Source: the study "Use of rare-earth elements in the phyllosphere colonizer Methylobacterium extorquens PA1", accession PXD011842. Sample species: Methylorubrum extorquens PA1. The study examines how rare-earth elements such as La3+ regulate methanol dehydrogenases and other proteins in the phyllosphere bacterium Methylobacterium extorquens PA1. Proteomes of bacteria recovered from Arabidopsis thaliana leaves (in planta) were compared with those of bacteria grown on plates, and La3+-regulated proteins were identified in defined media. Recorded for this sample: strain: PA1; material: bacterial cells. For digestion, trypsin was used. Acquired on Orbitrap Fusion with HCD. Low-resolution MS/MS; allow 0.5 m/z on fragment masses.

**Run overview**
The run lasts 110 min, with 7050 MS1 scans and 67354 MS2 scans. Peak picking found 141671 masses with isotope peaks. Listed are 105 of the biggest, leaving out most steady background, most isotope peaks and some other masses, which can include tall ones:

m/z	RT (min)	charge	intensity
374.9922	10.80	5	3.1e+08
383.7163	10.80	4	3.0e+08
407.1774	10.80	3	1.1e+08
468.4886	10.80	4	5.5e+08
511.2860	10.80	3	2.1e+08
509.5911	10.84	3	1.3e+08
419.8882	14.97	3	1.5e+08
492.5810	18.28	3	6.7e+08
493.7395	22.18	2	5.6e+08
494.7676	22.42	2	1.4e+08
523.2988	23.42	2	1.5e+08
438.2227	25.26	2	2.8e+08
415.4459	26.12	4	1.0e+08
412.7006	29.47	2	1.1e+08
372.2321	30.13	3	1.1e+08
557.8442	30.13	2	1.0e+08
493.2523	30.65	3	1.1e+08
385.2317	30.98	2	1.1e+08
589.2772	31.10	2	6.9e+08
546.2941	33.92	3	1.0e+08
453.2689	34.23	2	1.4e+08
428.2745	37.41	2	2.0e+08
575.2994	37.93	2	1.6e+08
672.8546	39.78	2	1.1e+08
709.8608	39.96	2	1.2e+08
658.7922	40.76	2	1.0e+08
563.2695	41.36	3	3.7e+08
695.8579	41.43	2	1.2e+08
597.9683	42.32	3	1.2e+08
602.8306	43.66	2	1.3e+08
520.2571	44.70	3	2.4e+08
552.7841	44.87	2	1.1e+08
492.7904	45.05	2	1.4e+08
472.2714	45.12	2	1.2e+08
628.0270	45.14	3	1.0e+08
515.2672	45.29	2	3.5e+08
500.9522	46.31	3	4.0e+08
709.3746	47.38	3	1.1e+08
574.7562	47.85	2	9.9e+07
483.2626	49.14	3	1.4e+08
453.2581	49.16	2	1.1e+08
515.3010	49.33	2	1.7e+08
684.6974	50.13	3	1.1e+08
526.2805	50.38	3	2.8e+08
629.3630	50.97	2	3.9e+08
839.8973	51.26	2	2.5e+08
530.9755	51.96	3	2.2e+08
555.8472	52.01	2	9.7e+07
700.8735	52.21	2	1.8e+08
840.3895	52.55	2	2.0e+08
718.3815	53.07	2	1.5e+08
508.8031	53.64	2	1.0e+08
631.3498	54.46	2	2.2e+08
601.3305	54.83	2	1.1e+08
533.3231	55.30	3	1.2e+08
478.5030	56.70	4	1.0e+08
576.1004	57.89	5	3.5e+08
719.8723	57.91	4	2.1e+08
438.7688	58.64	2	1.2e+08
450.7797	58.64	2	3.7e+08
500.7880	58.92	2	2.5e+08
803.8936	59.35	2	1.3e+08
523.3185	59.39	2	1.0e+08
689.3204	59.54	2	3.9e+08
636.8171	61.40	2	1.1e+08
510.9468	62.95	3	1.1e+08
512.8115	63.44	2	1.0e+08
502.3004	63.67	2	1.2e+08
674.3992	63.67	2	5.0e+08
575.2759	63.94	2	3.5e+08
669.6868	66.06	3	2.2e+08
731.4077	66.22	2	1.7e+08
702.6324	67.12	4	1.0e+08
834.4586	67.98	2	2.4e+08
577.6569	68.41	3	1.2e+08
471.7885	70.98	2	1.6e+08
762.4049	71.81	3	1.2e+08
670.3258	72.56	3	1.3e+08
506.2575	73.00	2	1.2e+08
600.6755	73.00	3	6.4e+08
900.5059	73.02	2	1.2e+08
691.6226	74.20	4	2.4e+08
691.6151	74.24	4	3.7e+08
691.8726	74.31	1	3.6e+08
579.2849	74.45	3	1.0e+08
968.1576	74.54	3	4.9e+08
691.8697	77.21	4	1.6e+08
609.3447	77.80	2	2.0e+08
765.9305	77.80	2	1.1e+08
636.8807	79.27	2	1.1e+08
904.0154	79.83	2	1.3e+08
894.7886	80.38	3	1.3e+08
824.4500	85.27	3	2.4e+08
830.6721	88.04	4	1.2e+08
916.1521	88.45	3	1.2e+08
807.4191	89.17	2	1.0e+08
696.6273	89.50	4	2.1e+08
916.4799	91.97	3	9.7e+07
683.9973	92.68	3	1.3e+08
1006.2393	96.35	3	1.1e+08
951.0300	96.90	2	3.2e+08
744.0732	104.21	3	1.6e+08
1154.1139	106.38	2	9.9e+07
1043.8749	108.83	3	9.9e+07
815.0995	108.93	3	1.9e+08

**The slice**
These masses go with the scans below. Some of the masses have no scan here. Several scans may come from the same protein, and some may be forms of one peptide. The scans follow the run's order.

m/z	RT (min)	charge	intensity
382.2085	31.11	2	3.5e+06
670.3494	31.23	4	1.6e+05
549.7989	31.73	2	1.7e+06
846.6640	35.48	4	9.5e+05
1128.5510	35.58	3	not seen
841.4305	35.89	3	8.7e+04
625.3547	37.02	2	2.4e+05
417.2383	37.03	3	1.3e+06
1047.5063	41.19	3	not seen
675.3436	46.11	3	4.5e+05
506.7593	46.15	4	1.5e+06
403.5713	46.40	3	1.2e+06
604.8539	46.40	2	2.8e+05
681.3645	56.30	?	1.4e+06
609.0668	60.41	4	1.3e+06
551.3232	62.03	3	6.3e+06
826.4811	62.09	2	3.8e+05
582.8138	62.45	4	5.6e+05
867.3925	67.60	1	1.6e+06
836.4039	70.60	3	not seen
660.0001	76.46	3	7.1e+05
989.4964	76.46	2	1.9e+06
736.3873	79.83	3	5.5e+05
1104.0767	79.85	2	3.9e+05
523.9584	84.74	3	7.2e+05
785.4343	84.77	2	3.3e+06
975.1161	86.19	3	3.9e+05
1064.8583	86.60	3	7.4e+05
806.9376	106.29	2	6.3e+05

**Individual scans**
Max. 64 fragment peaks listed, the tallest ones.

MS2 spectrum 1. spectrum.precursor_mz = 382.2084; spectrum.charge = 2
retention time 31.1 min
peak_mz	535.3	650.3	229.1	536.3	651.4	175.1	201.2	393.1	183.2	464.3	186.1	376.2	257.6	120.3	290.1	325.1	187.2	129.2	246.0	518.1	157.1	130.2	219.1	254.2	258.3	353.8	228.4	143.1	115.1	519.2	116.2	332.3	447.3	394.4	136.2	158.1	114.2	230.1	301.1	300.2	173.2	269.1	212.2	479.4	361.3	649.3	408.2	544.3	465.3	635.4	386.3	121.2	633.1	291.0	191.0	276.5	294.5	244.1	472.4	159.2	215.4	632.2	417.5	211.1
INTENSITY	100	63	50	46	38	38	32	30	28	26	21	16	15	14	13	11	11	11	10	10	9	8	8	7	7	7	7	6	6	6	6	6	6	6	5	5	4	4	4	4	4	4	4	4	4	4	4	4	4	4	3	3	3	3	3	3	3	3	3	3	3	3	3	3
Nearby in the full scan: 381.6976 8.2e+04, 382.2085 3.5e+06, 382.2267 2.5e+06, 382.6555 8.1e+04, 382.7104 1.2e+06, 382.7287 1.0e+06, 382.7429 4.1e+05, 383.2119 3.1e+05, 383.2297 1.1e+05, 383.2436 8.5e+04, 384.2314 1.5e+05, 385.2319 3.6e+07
Top hit: IDAAFAR, confident, 99%
Labelled peaks: 535.3 y5; 650.3 y6; 229.1 b2; 536.3 y5+i; 175.1 y1; 201.2 a2; 393.1 y3; 464.3 y4; 376.2 y3-NH3; 120.3 imm F; 246.0 y2; 518.1 b5; 157.1 y1-H2O; 300.2 b3; 465.3 y4+i; 211.1 b2-H2O

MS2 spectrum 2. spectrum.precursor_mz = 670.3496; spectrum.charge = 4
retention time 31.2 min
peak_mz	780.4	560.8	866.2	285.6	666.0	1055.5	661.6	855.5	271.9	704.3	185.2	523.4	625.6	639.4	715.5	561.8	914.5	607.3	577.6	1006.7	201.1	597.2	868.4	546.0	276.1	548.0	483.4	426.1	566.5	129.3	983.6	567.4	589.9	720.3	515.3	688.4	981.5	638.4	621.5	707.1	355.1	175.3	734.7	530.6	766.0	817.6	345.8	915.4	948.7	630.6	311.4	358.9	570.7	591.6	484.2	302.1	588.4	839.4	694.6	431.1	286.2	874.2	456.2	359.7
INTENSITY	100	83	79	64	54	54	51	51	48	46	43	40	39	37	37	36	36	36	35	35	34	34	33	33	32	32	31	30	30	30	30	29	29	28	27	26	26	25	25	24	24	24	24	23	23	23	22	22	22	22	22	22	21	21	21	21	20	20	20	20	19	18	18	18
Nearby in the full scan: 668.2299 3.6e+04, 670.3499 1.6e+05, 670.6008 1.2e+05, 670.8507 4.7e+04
Top hit: RRQEPPSPPPASEEPSLPNRPSPR, confident, 99%
Labelled peaks: 780.4 b14²⁺; 560.8 y10²⁺; 866.2 y16²⁺; 666.0 p-H2O⁴⁺; 1055.5 y20²⁺; 523.4 b9²⁺; 625.6 y11²⁺; 715.5 b13²⁺; 914.5 y17²⁺; 607.3 b11²⁺; 1006.7 y19²⁺; 129.3 a1; 175.3 y1; 817.6 y15²⁺; 456.2 y4

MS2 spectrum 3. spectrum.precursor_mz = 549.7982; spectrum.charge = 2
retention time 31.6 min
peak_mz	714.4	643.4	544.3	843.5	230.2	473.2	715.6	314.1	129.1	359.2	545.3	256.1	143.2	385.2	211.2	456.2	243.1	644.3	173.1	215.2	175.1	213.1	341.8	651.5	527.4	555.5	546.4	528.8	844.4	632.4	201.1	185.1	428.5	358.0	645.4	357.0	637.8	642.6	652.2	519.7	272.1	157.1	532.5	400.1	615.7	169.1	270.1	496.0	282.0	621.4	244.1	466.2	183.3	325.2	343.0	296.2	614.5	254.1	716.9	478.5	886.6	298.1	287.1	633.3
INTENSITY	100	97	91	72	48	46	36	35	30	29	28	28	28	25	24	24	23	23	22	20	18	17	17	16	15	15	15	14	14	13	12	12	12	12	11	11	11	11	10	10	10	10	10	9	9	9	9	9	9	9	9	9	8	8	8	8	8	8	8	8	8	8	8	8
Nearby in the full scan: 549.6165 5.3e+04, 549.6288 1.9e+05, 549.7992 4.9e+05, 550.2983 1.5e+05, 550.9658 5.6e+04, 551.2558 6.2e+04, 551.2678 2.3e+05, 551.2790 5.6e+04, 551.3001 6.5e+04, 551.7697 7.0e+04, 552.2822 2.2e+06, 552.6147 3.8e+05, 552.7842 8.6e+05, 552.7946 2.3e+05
Top hit: AALEAVANPSR, confident, 99%
Labelled peaks: 714.4 y7; 643.4 y6; 544.3 y5; 843.5 y8; 473.2 y4; 715.6 y7+i; 359.2 y3; 545.3 y5+i; 256.1 b3; 143.2 b2; 385.2 b4; 456.2 b5 or y4-NH3; 644.3 y6+i; 175.1 y1; 844.4 y8+i; 157.1 y1-H2O

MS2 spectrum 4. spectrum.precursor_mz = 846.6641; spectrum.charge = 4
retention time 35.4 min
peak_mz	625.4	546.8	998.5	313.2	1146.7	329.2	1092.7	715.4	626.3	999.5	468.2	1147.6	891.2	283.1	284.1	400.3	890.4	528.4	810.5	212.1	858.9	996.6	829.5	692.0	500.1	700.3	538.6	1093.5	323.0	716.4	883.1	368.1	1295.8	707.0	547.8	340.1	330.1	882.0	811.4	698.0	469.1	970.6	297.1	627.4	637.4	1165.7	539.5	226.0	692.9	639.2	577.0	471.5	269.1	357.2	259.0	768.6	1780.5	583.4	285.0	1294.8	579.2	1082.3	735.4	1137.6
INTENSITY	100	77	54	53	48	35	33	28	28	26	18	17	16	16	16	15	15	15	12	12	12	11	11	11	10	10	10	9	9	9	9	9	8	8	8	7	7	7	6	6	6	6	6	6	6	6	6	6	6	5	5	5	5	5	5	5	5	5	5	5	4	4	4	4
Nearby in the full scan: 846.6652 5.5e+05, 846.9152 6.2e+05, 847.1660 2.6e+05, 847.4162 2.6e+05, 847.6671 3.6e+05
Top hit: SRQQSQPADPGAVDKVDPNTAEPNAGQPGAAPGR, confident, 99%
Labelled peaks: 625.4 y7; 546.8 y12²⁺; 998.5 b9; 313.2 y7²⁺; 1146.7 b22²⁺; 329.2 y3; 1092.7 y12; 715.4 b6; 626.3 y7+i; 999.5 b9+i; 400.3 y4; 890.4 b17²⁺; 528.4 y6; 810.5 y9; 500.1 b9²⁺; 1093.5 y12+i; 716.4 b6+i; 811.4 y9+i; 577.0 b11²⁺; 1082.3 b21²⁺; 735.4 y8-H2O; 1137.6 b22-H2O²⁺

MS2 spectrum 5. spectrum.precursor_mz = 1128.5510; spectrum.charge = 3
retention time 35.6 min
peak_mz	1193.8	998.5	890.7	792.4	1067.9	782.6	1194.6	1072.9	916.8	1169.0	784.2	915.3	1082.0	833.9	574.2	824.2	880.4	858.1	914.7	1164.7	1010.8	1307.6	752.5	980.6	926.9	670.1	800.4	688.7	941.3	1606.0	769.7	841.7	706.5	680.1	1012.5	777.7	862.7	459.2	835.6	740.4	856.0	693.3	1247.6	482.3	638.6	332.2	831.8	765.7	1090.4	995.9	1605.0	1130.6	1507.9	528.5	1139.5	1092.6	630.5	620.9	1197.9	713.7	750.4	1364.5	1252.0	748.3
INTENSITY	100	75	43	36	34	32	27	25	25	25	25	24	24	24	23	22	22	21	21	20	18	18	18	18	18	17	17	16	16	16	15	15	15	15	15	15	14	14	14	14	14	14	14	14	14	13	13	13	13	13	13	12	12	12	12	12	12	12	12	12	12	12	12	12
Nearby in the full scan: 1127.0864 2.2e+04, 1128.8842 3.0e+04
The same neutral mass as scan 4, at another charge and at about the same time. Recurring here: that scan's b9, b21²⁺, y6 and y12.
Top hit: SRQQSQPADPGAVDKVDPNTAEPNAGQPGAAPGR, tentative, 60%; alternatively none of these, tentative, 40%
Labelled peaks: 1193.8 y25²⁺; 998.5 b9; 890.7 b17²⁺ or y28³⁺; 792.4 y9-H2O; 1082.0 b21²⁺; 482.3 b4-H2O; 995.9 b19²⁺ or b30³⁺; 1507.9 y16; 528.5 y6; 1092.6 y12; 1252.0 b24²⁺

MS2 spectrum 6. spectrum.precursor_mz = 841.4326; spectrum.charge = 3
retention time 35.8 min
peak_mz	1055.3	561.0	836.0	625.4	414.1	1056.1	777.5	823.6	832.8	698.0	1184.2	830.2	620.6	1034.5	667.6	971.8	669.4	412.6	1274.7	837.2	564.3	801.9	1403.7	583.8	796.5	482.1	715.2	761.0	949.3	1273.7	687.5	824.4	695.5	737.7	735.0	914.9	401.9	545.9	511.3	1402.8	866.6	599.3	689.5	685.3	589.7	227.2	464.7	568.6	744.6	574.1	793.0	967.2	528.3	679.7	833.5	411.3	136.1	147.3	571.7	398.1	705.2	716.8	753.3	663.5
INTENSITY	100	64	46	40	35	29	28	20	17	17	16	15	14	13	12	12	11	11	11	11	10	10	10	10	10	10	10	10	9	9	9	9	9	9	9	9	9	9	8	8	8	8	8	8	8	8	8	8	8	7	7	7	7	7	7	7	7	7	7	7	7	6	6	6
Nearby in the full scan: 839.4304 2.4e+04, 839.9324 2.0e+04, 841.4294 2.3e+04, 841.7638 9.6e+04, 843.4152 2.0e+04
Compared with scan 2, this peptide measures about 156.09 Da lighter. Recurring here: scan 2's y10²⁺, y11²⁺, y17²⁺ and y20²⁺.
Top hit: RQEPPSPPPASEEPSLPNRPSPR, fairly confident, 90%
Labelled peaks: 1055.3 y20²⁺; 561.0 y10²⁺; 625.4 y11²⁺; 414.1 b3; 823.6 y7; 1034.5 b19²⁺; 1273.7 b12; 824.4 y7+i; 695.5 b6; 914.9 y17²⁺; 511.3 b4; 1402.8 b13

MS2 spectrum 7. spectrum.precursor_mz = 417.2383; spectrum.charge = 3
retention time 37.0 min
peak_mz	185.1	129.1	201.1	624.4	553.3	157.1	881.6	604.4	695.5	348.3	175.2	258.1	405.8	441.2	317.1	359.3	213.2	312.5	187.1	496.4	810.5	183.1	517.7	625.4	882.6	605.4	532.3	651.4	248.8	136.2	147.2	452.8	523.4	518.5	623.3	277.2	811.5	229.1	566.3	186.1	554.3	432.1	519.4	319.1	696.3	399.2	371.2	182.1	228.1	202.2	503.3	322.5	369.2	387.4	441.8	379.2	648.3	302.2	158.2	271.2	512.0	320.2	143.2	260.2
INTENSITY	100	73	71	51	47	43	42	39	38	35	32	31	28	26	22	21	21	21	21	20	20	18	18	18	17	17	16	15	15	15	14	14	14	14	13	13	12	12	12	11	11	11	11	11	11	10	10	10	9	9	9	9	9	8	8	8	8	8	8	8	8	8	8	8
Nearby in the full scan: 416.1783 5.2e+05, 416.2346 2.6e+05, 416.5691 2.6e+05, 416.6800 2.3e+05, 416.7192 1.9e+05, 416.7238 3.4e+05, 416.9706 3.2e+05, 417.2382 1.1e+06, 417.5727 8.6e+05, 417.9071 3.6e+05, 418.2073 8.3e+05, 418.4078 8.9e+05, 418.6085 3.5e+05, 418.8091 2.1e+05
Top hit: VIGVADAAGHAIR, confident, 99%
Labelled peaks: 185.1 a2; 624.4 y6; 553.3 y5; 157.1 y1-H2O; 881.6 y9; 695.5 y7; 348.3 y7²⁺; 175.2 y1; 405.8 y8²⁺; 359.3 y3; 213.2 b2; 496.4 y4; 810.5 y8; 625.4 y6+i; 882.6 y9+i; 248.8 y4²⁺; 277.2 y5²⁺; 811.5 y8+i; 554.3 y5+i; 696.3 y7+i

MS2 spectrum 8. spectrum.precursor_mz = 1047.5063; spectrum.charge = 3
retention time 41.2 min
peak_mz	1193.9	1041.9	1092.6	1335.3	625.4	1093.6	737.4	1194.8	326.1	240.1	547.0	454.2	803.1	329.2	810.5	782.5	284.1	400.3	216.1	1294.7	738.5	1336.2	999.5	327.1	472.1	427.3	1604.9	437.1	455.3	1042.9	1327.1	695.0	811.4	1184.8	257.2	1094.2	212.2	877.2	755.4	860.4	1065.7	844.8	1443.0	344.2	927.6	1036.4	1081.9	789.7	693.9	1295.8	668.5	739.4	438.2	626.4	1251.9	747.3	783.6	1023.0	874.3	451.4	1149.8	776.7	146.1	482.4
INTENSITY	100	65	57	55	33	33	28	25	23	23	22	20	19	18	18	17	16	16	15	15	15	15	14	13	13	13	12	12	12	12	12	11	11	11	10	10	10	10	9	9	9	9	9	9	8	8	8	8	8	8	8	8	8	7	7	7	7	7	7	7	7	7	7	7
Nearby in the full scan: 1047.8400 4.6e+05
Against scan 4, this peptide measures about 243.13 Da lighter. Recurring here: that scan's y3, y4, y7, y9, y12 and y12²⁺. Moved by the same mass: scan 4's b9 to 755.4 (b7 here).
Top hit: QQSQPADPGAVDKVDPNTAEPNAGQPGAAPGR, fairly confident, 90%
Labelled peaks: 1193.9 y25²⁺; 1041.9 p-H2O³⁺; 1092.6 y12; 1335.3 y28²⁺; 625.4 y7; 1093.6 y12+i; 737.4 b7-H2O; 326.1 b3-H2O; 240.1 b2-NH3; 547.0 y12²⁺; 803.1 y17²⁺; 329.2 y3; 810.5 y9; 400.3 y4; 1294.7 a13; 738.5 b7-H2O+i; 1604.9 y17; 811.4 y9+i; 1184.8 y25-H2O²⁺; 257.2 b2; 755.4 b7; 860.4 y18²⁺; 1443.0 y30²⁺; 344.2 b3; 626.4 y7+i

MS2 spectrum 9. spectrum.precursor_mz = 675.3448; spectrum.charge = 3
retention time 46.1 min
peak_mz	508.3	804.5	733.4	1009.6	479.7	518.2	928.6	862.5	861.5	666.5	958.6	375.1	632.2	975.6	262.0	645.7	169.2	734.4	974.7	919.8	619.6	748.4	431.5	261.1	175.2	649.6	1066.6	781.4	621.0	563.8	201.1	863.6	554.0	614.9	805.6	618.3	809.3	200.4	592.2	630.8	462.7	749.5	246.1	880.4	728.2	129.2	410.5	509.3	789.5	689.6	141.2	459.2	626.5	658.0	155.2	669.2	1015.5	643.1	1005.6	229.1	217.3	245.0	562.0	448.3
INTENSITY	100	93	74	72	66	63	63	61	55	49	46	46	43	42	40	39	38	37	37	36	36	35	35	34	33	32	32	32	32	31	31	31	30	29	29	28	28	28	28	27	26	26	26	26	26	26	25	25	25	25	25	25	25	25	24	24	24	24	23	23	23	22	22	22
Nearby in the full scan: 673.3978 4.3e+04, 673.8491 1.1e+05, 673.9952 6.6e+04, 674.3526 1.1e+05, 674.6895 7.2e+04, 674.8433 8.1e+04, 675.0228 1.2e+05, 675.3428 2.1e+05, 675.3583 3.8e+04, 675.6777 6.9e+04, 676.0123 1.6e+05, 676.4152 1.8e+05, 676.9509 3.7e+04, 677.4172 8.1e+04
Top hit: APPRPVYVEGPIC[+57.0215]HFER, confident, 99%
Labelled peaks: 508.3 y8²⁺; 1009.6 b9; 928.6 y15²⁺; 861.5 y6; 958.6 y7; 169.2 b2; 619.6 y15³⁺; 748.4 y5; 431.5 y6²⁺; 175.2 y1; 1066.6 b10; 781.4 b7; 880.4 y14²⁺ or b8; 141.2 a2; 1015.5 y8

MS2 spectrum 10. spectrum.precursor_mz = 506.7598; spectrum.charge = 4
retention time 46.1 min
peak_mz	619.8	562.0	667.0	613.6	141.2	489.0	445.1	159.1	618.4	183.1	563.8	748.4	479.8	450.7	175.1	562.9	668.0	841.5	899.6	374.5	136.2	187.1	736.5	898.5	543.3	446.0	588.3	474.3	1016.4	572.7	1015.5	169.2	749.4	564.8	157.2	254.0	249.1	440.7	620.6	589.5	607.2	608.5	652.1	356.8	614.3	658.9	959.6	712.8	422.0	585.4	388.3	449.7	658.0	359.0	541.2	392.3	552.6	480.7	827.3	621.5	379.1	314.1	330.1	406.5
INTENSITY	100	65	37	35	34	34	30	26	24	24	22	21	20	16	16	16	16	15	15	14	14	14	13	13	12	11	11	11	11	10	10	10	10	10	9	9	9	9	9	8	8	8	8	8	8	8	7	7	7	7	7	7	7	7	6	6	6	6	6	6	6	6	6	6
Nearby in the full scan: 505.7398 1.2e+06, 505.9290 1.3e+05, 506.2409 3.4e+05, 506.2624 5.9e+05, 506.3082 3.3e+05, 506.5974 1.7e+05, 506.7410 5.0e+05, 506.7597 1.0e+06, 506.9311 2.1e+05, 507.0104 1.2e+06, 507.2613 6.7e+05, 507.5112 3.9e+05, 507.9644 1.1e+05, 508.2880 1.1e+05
Same neutral mass as scan 9, at another charge and at about the same time. The peaks in common include that scan's b2, y1, y5, y8 and y15³⁺.
Top hit: APPRPVYVEGPIC[+57.0215]HFER, confident, 99%
Labelled peaks: 619.8 y15³⁺; 613.6 y10-H2O²⁺ or y15-H2O³⁺; 141.2 a2; 618.4 b6; 563.8 y9-H2O²⁺; 748.4 y5; 479.8 y7²⁺; 175.1 y1; 136.2 imm Y; 588.3 y4; 572.7 y9²⁺; 1015.5 y8; 169.2 b2; 749.4 y5+i; 157.2 y1-H2O; 440.7 b8²⁺

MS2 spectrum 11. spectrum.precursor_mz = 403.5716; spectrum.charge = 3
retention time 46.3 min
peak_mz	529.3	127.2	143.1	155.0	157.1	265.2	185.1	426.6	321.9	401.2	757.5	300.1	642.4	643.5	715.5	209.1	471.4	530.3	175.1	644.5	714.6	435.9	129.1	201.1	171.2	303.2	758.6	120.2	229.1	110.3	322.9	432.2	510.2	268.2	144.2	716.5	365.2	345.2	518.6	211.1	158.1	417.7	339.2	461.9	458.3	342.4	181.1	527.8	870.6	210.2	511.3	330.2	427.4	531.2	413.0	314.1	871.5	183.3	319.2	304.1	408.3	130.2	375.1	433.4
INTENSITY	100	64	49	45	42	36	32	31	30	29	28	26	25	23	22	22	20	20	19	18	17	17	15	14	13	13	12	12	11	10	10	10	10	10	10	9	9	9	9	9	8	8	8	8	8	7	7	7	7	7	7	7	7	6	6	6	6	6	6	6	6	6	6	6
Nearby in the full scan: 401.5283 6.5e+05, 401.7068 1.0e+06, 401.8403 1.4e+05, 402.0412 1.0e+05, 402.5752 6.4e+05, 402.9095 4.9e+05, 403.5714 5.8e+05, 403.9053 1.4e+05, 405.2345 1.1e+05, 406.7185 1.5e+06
Top hit: GPLALDLPERK, confident, 99%
Labelled peaks: 529.3 y4; 127.2 a2; 155.0 b2; 265.2 y4²⁺; 321.9 y5²⁺; 757.5 y6; 642.4 y5; 471.4 y8²⁺; 530.3 y4+i; 435.9 y7²⁺; 129.1 y1-H2O; 303.2 y2; 758.6 y6+i; 432.2 y3; 268.2 b3; 339.2 b4; 527.8 y9²⁺; 870.6 y7

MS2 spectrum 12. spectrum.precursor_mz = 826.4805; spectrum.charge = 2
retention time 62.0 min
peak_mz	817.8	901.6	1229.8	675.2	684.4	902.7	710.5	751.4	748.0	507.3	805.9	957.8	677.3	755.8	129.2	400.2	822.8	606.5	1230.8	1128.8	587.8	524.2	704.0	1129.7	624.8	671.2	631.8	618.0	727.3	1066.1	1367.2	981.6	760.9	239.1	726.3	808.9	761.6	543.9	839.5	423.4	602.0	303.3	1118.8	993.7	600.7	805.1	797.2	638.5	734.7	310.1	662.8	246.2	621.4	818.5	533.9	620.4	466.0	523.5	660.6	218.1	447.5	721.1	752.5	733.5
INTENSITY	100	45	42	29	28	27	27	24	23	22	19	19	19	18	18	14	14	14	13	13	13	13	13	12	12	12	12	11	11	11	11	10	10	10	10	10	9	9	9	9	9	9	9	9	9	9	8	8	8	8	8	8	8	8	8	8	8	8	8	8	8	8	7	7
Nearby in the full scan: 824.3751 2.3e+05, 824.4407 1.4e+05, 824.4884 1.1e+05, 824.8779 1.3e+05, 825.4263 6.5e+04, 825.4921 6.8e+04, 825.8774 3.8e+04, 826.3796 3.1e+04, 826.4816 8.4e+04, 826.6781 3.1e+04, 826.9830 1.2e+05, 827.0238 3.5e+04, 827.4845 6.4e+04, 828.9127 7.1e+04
Top hit: ITAHTNLPVVVGFGVK, confident, 99%
Labelled peaks: 817.8 p-H2O²⁺; 901.6 y9; 1229.8 y12; 902.7 y9+i; 751.4 b7; 507.3 y5; 129.2 y1-H2O; 606.5 y6; 1230.8 y12+i; 1128.8 y11; 524.2 b5; 423.4 b4; 602.0 b12²⁺; 303.3 y3; 638.5 b6; 246.2 y2; 621.4 b6-NH3; 620.4 b6-H2O; 752.5 b7+i; 733.5 b7-H2O

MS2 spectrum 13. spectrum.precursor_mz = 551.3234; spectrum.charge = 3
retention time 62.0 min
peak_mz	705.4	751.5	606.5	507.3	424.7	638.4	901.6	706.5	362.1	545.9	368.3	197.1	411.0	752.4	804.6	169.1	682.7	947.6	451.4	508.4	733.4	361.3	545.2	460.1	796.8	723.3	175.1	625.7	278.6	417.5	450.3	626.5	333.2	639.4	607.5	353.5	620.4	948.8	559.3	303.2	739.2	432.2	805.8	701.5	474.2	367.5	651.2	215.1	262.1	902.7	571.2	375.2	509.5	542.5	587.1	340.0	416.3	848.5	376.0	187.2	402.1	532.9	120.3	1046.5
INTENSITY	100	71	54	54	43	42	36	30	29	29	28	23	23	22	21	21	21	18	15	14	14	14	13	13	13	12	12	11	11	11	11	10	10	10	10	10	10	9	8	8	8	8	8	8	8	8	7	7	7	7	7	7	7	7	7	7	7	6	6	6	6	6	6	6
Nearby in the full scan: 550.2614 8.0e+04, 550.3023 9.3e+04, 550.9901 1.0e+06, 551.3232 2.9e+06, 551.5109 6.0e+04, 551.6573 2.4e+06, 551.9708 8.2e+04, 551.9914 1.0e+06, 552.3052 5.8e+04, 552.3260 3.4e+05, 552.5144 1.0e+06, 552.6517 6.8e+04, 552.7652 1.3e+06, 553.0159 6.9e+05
The same neutral mass as scan 12, at another charge and at about the same time. The peaks in common include that scan's b6, b7, y3, y5, y6 and y9.
Top hit: ITAHTNLPVVVGFGVK, confident, 99%
Labelled peaks: 705.4 y7; 751.5 b7; 606.5 y6; 507.3 y5; 424.7 b8²⁺; 638.4 b6; 901.6 y9; 706.5 y7+i; 197.1 b2-H2O; 752.4 b7+i; 804.6 y8; 947.6 b9; 451.4 y9²⁺; 508.4 y5+i; 733.4 b7-H2O; 450.3 y4; 639.4 b6+i; 607.5 y6+i; 353.5 y7²⁺; 620.4 b6-H2O; 948.8 b9+i; 303.2 y3; 432.2 y4-H2O; 215.1 b2; 902.7 y9+i; 848.5 b8; 187.2 a2; 1046.5 b10

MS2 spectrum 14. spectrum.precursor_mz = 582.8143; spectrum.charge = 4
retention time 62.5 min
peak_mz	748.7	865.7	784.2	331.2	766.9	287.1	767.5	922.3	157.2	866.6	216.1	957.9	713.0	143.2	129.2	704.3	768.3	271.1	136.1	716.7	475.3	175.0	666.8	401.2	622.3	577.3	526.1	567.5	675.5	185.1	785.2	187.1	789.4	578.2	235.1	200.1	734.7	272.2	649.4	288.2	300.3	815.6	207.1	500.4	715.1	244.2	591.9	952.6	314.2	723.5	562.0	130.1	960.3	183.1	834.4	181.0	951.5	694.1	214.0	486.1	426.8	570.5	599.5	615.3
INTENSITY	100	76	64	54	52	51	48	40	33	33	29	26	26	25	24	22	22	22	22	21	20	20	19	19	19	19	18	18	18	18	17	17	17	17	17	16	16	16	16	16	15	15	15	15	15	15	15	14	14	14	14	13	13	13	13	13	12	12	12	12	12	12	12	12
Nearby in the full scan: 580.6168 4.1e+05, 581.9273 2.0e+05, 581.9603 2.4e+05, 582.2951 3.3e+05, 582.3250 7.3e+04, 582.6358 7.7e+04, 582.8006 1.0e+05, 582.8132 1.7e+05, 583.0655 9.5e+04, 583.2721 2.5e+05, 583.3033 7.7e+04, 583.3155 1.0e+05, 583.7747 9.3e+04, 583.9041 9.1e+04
Top hit: SQAQAIYAAQNLGHFGLNLRR, confident, 99%
Labelled peaks: 748.7 y13²⁺; 865.7 y15²⁺; 784.2 y14²⁺; 331.2 y2; 287.1 b3; 922.3 y16²⁺; 157.2 y1-H2O; 216.1 b2; 713.0 y12²⁺; 136.1 imm Y; 175.0 y1; 591.9 y10²⁺; 314.2 y2-NH3; 486.1 b5

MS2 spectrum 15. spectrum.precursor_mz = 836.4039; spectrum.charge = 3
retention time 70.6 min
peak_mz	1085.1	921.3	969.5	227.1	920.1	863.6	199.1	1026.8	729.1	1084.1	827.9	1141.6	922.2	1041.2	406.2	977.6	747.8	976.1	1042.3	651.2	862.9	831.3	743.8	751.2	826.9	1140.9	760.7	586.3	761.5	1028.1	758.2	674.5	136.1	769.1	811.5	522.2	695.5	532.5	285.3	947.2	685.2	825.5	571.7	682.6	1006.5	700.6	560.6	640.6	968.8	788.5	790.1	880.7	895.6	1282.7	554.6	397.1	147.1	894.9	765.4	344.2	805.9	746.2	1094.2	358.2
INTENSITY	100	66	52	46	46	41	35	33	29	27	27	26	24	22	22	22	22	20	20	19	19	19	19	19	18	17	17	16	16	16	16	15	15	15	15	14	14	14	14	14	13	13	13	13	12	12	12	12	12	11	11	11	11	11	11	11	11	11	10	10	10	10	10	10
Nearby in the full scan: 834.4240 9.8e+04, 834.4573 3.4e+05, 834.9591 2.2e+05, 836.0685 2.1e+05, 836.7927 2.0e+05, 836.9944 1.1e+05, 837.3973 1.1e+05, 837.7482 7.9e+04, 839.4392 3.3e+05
Top hit: unknown

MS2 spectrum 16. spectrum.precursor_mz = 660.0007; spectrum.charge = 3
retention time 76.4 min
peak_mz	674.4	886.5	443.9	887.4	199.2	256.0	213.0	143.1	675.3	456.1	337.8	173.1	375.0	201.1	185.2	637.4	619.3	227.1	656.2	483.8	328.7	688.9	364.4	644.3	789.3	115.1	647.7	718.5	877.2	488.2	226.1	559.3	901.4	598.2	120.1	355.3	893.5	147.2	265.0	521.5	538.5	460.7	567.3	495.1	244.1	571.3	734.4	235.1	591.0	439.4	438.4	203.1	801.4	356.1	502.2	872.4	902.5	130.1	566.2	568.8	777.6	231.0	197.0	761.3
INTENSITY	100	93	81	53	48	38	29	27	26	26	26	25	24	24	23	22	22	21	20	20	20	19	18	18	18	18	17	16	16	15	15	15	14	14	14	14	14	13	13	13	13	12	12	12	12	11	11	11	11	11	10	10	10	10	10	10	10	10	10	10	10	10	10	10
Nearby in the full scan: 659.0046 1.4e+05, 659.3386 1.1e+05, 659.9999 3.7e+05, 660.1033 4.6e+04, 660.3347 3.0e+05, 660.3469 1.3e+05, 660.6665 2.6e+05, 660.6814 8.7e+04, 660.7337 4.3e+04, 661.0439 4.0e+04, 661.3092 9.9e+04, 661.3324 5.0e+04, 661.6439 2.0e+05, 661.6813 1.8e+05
Top hit: AALVTYVMAGDPDPETSLK, confident, 99%
Labelled peaks: 674.4 y6; 886.5 y8; 443.9 y8²⁺; 887.4 y8+i; 256.0 b3; 143.1 b2; 675.3 y6+i; 337.8 y6²⁺; 619.3 b6; 789.3 y7; 115.1 a2; 718.5 b7; 559.3 y5-H2O; 355.3 b4; 147.2 y1; 460.7 b9²⁺

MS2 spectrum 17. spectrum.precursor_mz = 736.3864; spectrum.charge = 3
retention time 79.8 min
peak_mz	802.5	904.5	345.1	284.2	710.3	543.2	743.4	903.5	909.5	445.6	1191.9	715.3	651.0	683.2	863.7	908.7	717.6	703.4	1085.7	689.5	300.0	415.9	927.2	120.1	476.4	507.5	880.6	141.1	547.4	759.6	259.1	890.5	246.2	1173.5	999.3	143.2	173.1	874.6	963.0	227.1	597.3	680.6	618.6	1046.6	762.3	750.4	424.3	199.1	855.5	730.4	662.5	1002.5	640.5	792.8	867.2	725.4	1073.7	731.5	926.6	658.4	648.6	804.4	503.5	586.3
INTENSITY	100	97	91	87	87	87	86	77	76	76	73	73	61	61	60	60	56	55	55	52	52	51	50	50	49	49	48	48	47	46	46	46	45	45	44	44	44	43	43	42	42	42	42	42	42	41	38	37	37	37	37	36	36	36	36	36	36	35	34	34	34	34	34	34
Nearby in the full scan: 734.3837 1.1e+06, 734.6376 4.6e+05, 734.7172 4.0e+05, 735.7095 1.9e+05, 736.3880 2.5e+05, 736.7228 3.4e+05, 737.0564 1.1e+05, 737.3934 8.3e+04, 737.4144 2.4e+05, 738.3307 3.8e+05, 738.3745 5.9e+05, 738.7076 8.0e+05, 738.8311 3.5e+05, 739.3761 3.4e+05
Top hit: [-17.0265]-QVQHAITFPEGLTSEQIVAR, confident, 99%
Labelled peaks: 802.5 y7; 345.1 y3; 903.5 y8; 908.7 b8; 703.4 b13²⁺; 120.1 imm F; 476.4 b4; 547.4 b5; 246.2 y2; 999.3 y18²⁺; 730.4 p-H2O³⁺; 1073.7 y10; 503.5 b9²⁺; 586.3 y5

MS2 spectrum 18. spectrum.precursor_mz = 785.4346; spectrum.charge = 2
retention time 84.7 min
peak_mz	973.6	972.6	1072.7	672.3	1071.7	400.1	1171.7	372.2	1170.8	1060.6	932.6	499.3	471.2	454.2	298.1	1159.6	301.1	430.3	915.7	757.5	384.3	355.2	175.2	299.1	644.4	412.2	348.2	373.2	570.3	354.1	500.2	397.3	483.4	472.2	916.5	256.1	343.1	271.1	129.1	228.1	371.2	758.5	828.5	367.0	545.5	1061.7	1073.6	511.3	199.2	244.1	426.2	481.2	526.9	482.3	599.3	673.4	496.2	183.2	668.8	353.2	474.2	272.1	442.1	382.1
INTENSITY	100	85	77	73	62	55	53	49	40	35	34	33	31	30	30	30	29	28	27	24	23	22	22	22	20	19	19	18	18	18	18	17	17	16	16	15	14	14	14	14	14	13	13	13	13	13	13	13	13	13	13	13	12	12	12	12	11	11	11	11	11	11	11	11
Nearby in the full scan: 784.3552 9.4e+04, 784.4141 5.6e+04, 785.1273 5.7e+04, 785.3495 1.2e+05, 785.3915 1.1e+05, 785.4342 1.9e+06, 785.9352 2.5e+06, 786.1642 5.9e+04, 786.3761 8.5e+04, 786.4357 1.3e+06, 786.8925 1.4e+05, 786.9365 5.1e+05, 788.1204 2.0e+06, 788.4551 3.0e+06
Top hit: GADGVVVGSALVDALAR, confident, 99%
Labelled peaks: 972.6 y10; 1071.7 y11; 400.1 b5; 372.2 a5; 1170.8 y12; 499.3 b6; 301.1 b4; 430.3 y4; 915.7 y9; 757.5 y7; 175.2 y1; 644.4 y6; 570.3 a7; 916.5 y9+i; 129.1 b2; 758.5 y7+i; 828.5 y8; 244.1 b3; 481.2 b6-H2O

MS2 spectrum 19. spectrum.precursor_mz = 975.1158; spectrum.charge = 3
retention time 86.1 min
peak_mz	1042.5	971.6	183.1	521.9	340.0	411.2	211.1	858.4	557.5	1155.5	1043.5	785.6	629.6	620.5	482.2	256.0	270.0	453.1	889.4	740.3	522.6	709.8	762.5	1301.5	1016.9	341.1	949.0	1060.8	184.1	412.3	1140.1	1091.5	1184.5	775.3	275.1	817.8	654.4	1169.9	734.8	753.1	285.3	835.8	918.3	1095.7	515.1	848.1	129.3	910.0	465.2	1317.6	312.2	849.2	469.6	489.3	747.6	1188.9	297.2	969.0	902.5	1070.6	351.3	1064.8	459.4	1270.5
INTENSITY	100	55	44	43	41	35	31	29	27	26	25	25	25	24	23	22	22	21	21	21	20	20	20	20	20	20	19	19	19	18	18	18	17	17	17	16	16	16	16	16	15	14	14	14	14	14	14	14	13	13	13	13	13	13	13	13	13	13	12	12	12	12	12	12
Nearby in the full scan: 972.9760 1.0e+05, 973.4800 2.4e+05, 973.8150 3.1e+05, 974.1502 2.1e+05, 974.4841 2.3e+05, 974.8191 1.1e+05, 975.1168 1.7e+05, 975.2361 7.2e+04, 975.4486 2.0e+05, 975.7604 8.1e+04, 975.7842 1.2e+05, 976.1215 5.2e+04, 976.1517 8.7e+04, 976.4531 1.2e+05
Top hit: TEDDGFQYEAMIPIEAAPAQGAEGGEVK, tentative, 60%; alternatively none of these, tentative, 40%
Labelled peaks: 1042.5 y11; 521.9 y11²⁺; 557.5 y12²⁺; 1043.5 y11+i; 762.5 y16²⁺; 1184.5 y13; 775.3 b7-H2O; 489.3 y5; 1270.5 b11-NH3

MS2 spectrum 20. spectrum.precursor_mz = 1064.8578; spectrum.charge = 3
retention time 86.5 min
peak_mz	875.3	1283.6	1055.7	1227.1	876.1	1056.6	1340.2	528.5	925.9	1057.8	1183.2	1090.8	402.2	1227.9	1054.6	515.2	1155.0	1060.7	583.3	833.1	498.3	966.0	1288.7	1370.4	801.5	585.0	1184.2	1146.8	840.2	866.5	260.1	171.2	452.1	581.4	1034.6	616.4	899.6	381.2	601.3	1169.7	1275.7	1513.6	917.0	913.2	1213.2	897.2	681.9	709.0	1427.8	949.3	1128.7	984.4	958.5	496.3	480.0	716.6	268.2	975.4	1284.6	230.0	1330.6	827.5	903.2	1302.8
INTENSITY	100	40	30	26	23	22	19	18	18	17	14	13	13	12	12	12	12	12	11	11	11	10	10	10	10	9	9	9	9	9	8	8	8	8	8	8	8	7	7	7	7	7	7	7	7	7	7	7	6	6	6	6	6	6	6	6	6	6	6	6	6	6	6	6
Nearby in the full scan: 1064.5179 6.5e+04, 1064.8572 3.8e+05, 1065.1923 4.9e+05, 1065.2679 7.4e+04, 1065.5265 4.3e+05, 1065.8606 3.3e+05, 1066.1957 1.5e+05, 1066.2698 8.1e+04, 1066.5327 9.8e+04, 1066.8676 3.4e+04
Top hit: LGDNDILSGEISETPPEGSLLPDTYKFER, fairly confident, 90%
Labelled peaks: 875.3 y15²⁺; 1283.6 y23²⁺; 1055.7 y8; 1056.6 y8+i; 528.5 y8²⁺; 925.9 y16²⁺ or y25-H2O³⁺; 1183.2 y21²⁺; 515.2 b5; 1155.0 y20²⁺; 1060.7 b21-H2O²⁺; 585.0 y9²⁺; 171.2 b2; 913.2 b18²⁺; 958.5 y7; 480.0 y7²⁺; 268.2 b3-H2O; 1330.6 y24-H2O²⁺

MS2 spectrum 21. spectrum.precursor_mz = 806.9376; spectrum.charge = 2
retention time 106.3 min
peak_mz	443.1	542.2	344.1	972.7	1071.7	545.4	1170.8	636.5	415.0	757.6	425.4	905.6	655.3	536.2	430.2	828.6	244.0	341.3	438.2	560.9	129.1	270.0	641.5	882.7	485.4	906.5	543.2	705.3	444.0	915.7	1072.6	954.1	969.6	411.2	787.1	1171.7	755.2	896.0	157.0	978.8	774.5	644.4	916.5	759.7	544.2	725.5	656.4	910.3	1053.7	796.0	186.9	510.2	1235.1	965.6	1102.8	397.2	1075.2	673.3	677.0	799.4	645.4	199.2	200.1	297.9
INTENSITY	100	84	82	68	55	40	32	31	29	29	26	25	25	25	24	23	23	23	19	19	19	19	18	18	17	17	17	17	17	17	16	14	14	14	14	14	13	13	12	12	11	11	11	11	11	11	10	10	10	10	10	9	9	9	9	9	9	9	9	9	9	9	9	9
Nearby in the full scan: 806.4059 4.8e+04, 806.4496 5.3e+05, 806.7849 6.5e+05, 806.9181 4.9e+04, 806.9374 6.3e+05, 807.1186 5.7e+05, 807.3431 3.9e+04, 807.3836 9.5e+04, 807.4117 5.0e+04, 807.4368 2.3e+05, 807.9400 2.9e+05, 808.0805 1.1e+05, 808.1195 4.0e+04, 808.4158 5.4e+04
Top hit: not identified

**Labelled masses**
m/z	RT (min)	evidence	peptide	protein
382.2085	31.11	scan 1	IDAAFAR	trpA
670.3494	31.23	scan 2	RRQEPPSPPPASEEPSLPNRPSPR	mltG
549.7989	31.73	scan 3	AALEAVANPSR	mltG
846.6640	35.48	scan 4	SRQQSQPADPGAVDKVDPNTAEPNAGQPGAAPGR	mltG
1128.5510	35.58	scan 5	SRQQSQPADPGAVDKVDPNTAEPNAGQPGAAPGR (uncertain)	mltG, if the peptide is right
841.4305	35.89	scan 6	RQEPPSPPPASEEPSLPNRPSPR	mltG
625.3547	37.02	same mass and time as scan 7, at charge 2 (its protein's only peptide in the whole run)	VIGVADAAGHAIR	murE (rests on one peptide)
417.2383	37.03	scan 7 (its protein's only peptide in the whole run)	VIGVADAAGHAIR	murE (rests on one peptide)
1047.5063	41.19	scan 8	QQSQPADPGAVDKVDPNTAEPNAGQPGAAPGR	mltG
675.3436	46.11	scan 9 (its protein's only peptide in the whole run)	APPRPVYVEGPIC[+57.0215]HFER	Uncharacterized protein (A0A1S1P697) (rests on one peptide)
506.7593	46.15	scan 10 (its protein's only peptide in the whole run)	APPRPVYVEGPIC[+57.0215]HFER	Uncharacterized protein (A0A1S1P697) (rests on one peptide)
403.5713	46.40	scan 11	GPLALDLPERK	rnr
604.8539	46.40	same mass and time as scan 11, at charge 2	GPLALDLPERK	rnr
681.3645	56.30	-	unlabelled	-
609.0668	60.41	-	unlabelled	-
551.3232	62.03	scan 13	ITAHTNLPVVVGFGVK	trpA
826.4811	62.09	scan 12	ITAHTNLPVVVGFGVK	trpA
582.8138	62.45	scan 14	SQAQAIYAAQNLGHFGLNLRR	rnr
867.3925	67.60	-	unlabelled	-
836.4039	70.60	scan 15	unlabelled	-
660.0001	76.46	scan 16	AALVTYVMAGDPDPETSLK	trpA
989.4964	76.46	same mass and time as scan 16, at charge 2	AALVTYVMAGDPDPETSLK	trpA
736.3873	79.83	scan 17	[-17.0265]-QVQHAITFPEGLTSEQIVAR	mltG
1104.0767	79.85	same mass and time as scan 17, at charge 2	[-17.0265]-QVQHAITFPEGLTSEQIVAR	mltG
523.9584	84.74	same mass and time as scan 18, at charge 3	GADGVVVGSALVDALAR	trpA
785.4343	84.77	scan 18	GADGVVVGSALVDALAR	trpA
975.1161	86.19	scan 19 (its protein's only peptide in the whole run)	TEDDGFQYEAMIPIEAAPAQGAEGGEVK (uncertain)	Transcription activator effector binding (B7KQM1), if the peptide is right (rests on one peptide)
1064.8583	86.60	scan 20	LGDNDILSGEISETPPEGSLLPDTYKFER	mltG
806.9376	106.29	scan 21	unlabelled	-

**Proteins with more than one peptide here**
- Scans 1, 12, 13, 16 and 18: 4 peptides of Tryptophan synthase alpha chain (trpA, A9VWE9, Methylorubrum extorquens). These scans cover residues 5-11, 18-36, 201-216 and 227-243 of its 280 residues.
- Scans 2, 3, 4, 6, 8, 17 and 20: 7 peptides of Endolytic murein transglycosylase (mltG, A0A1P8QKY2, Methylorubrum extorquens). These scans cover residues 4-27, 157-205, 328-338 and 374-407 of its 467 residues. Scan 5 may belong here too.
- Scans 11 and 14: 2 peptides of Ribonuclease R (rnr, A0AAX3WLK4, Methylorubrum extorquens). These scans cover residues 432-442 and 549-569 of its 788 residues.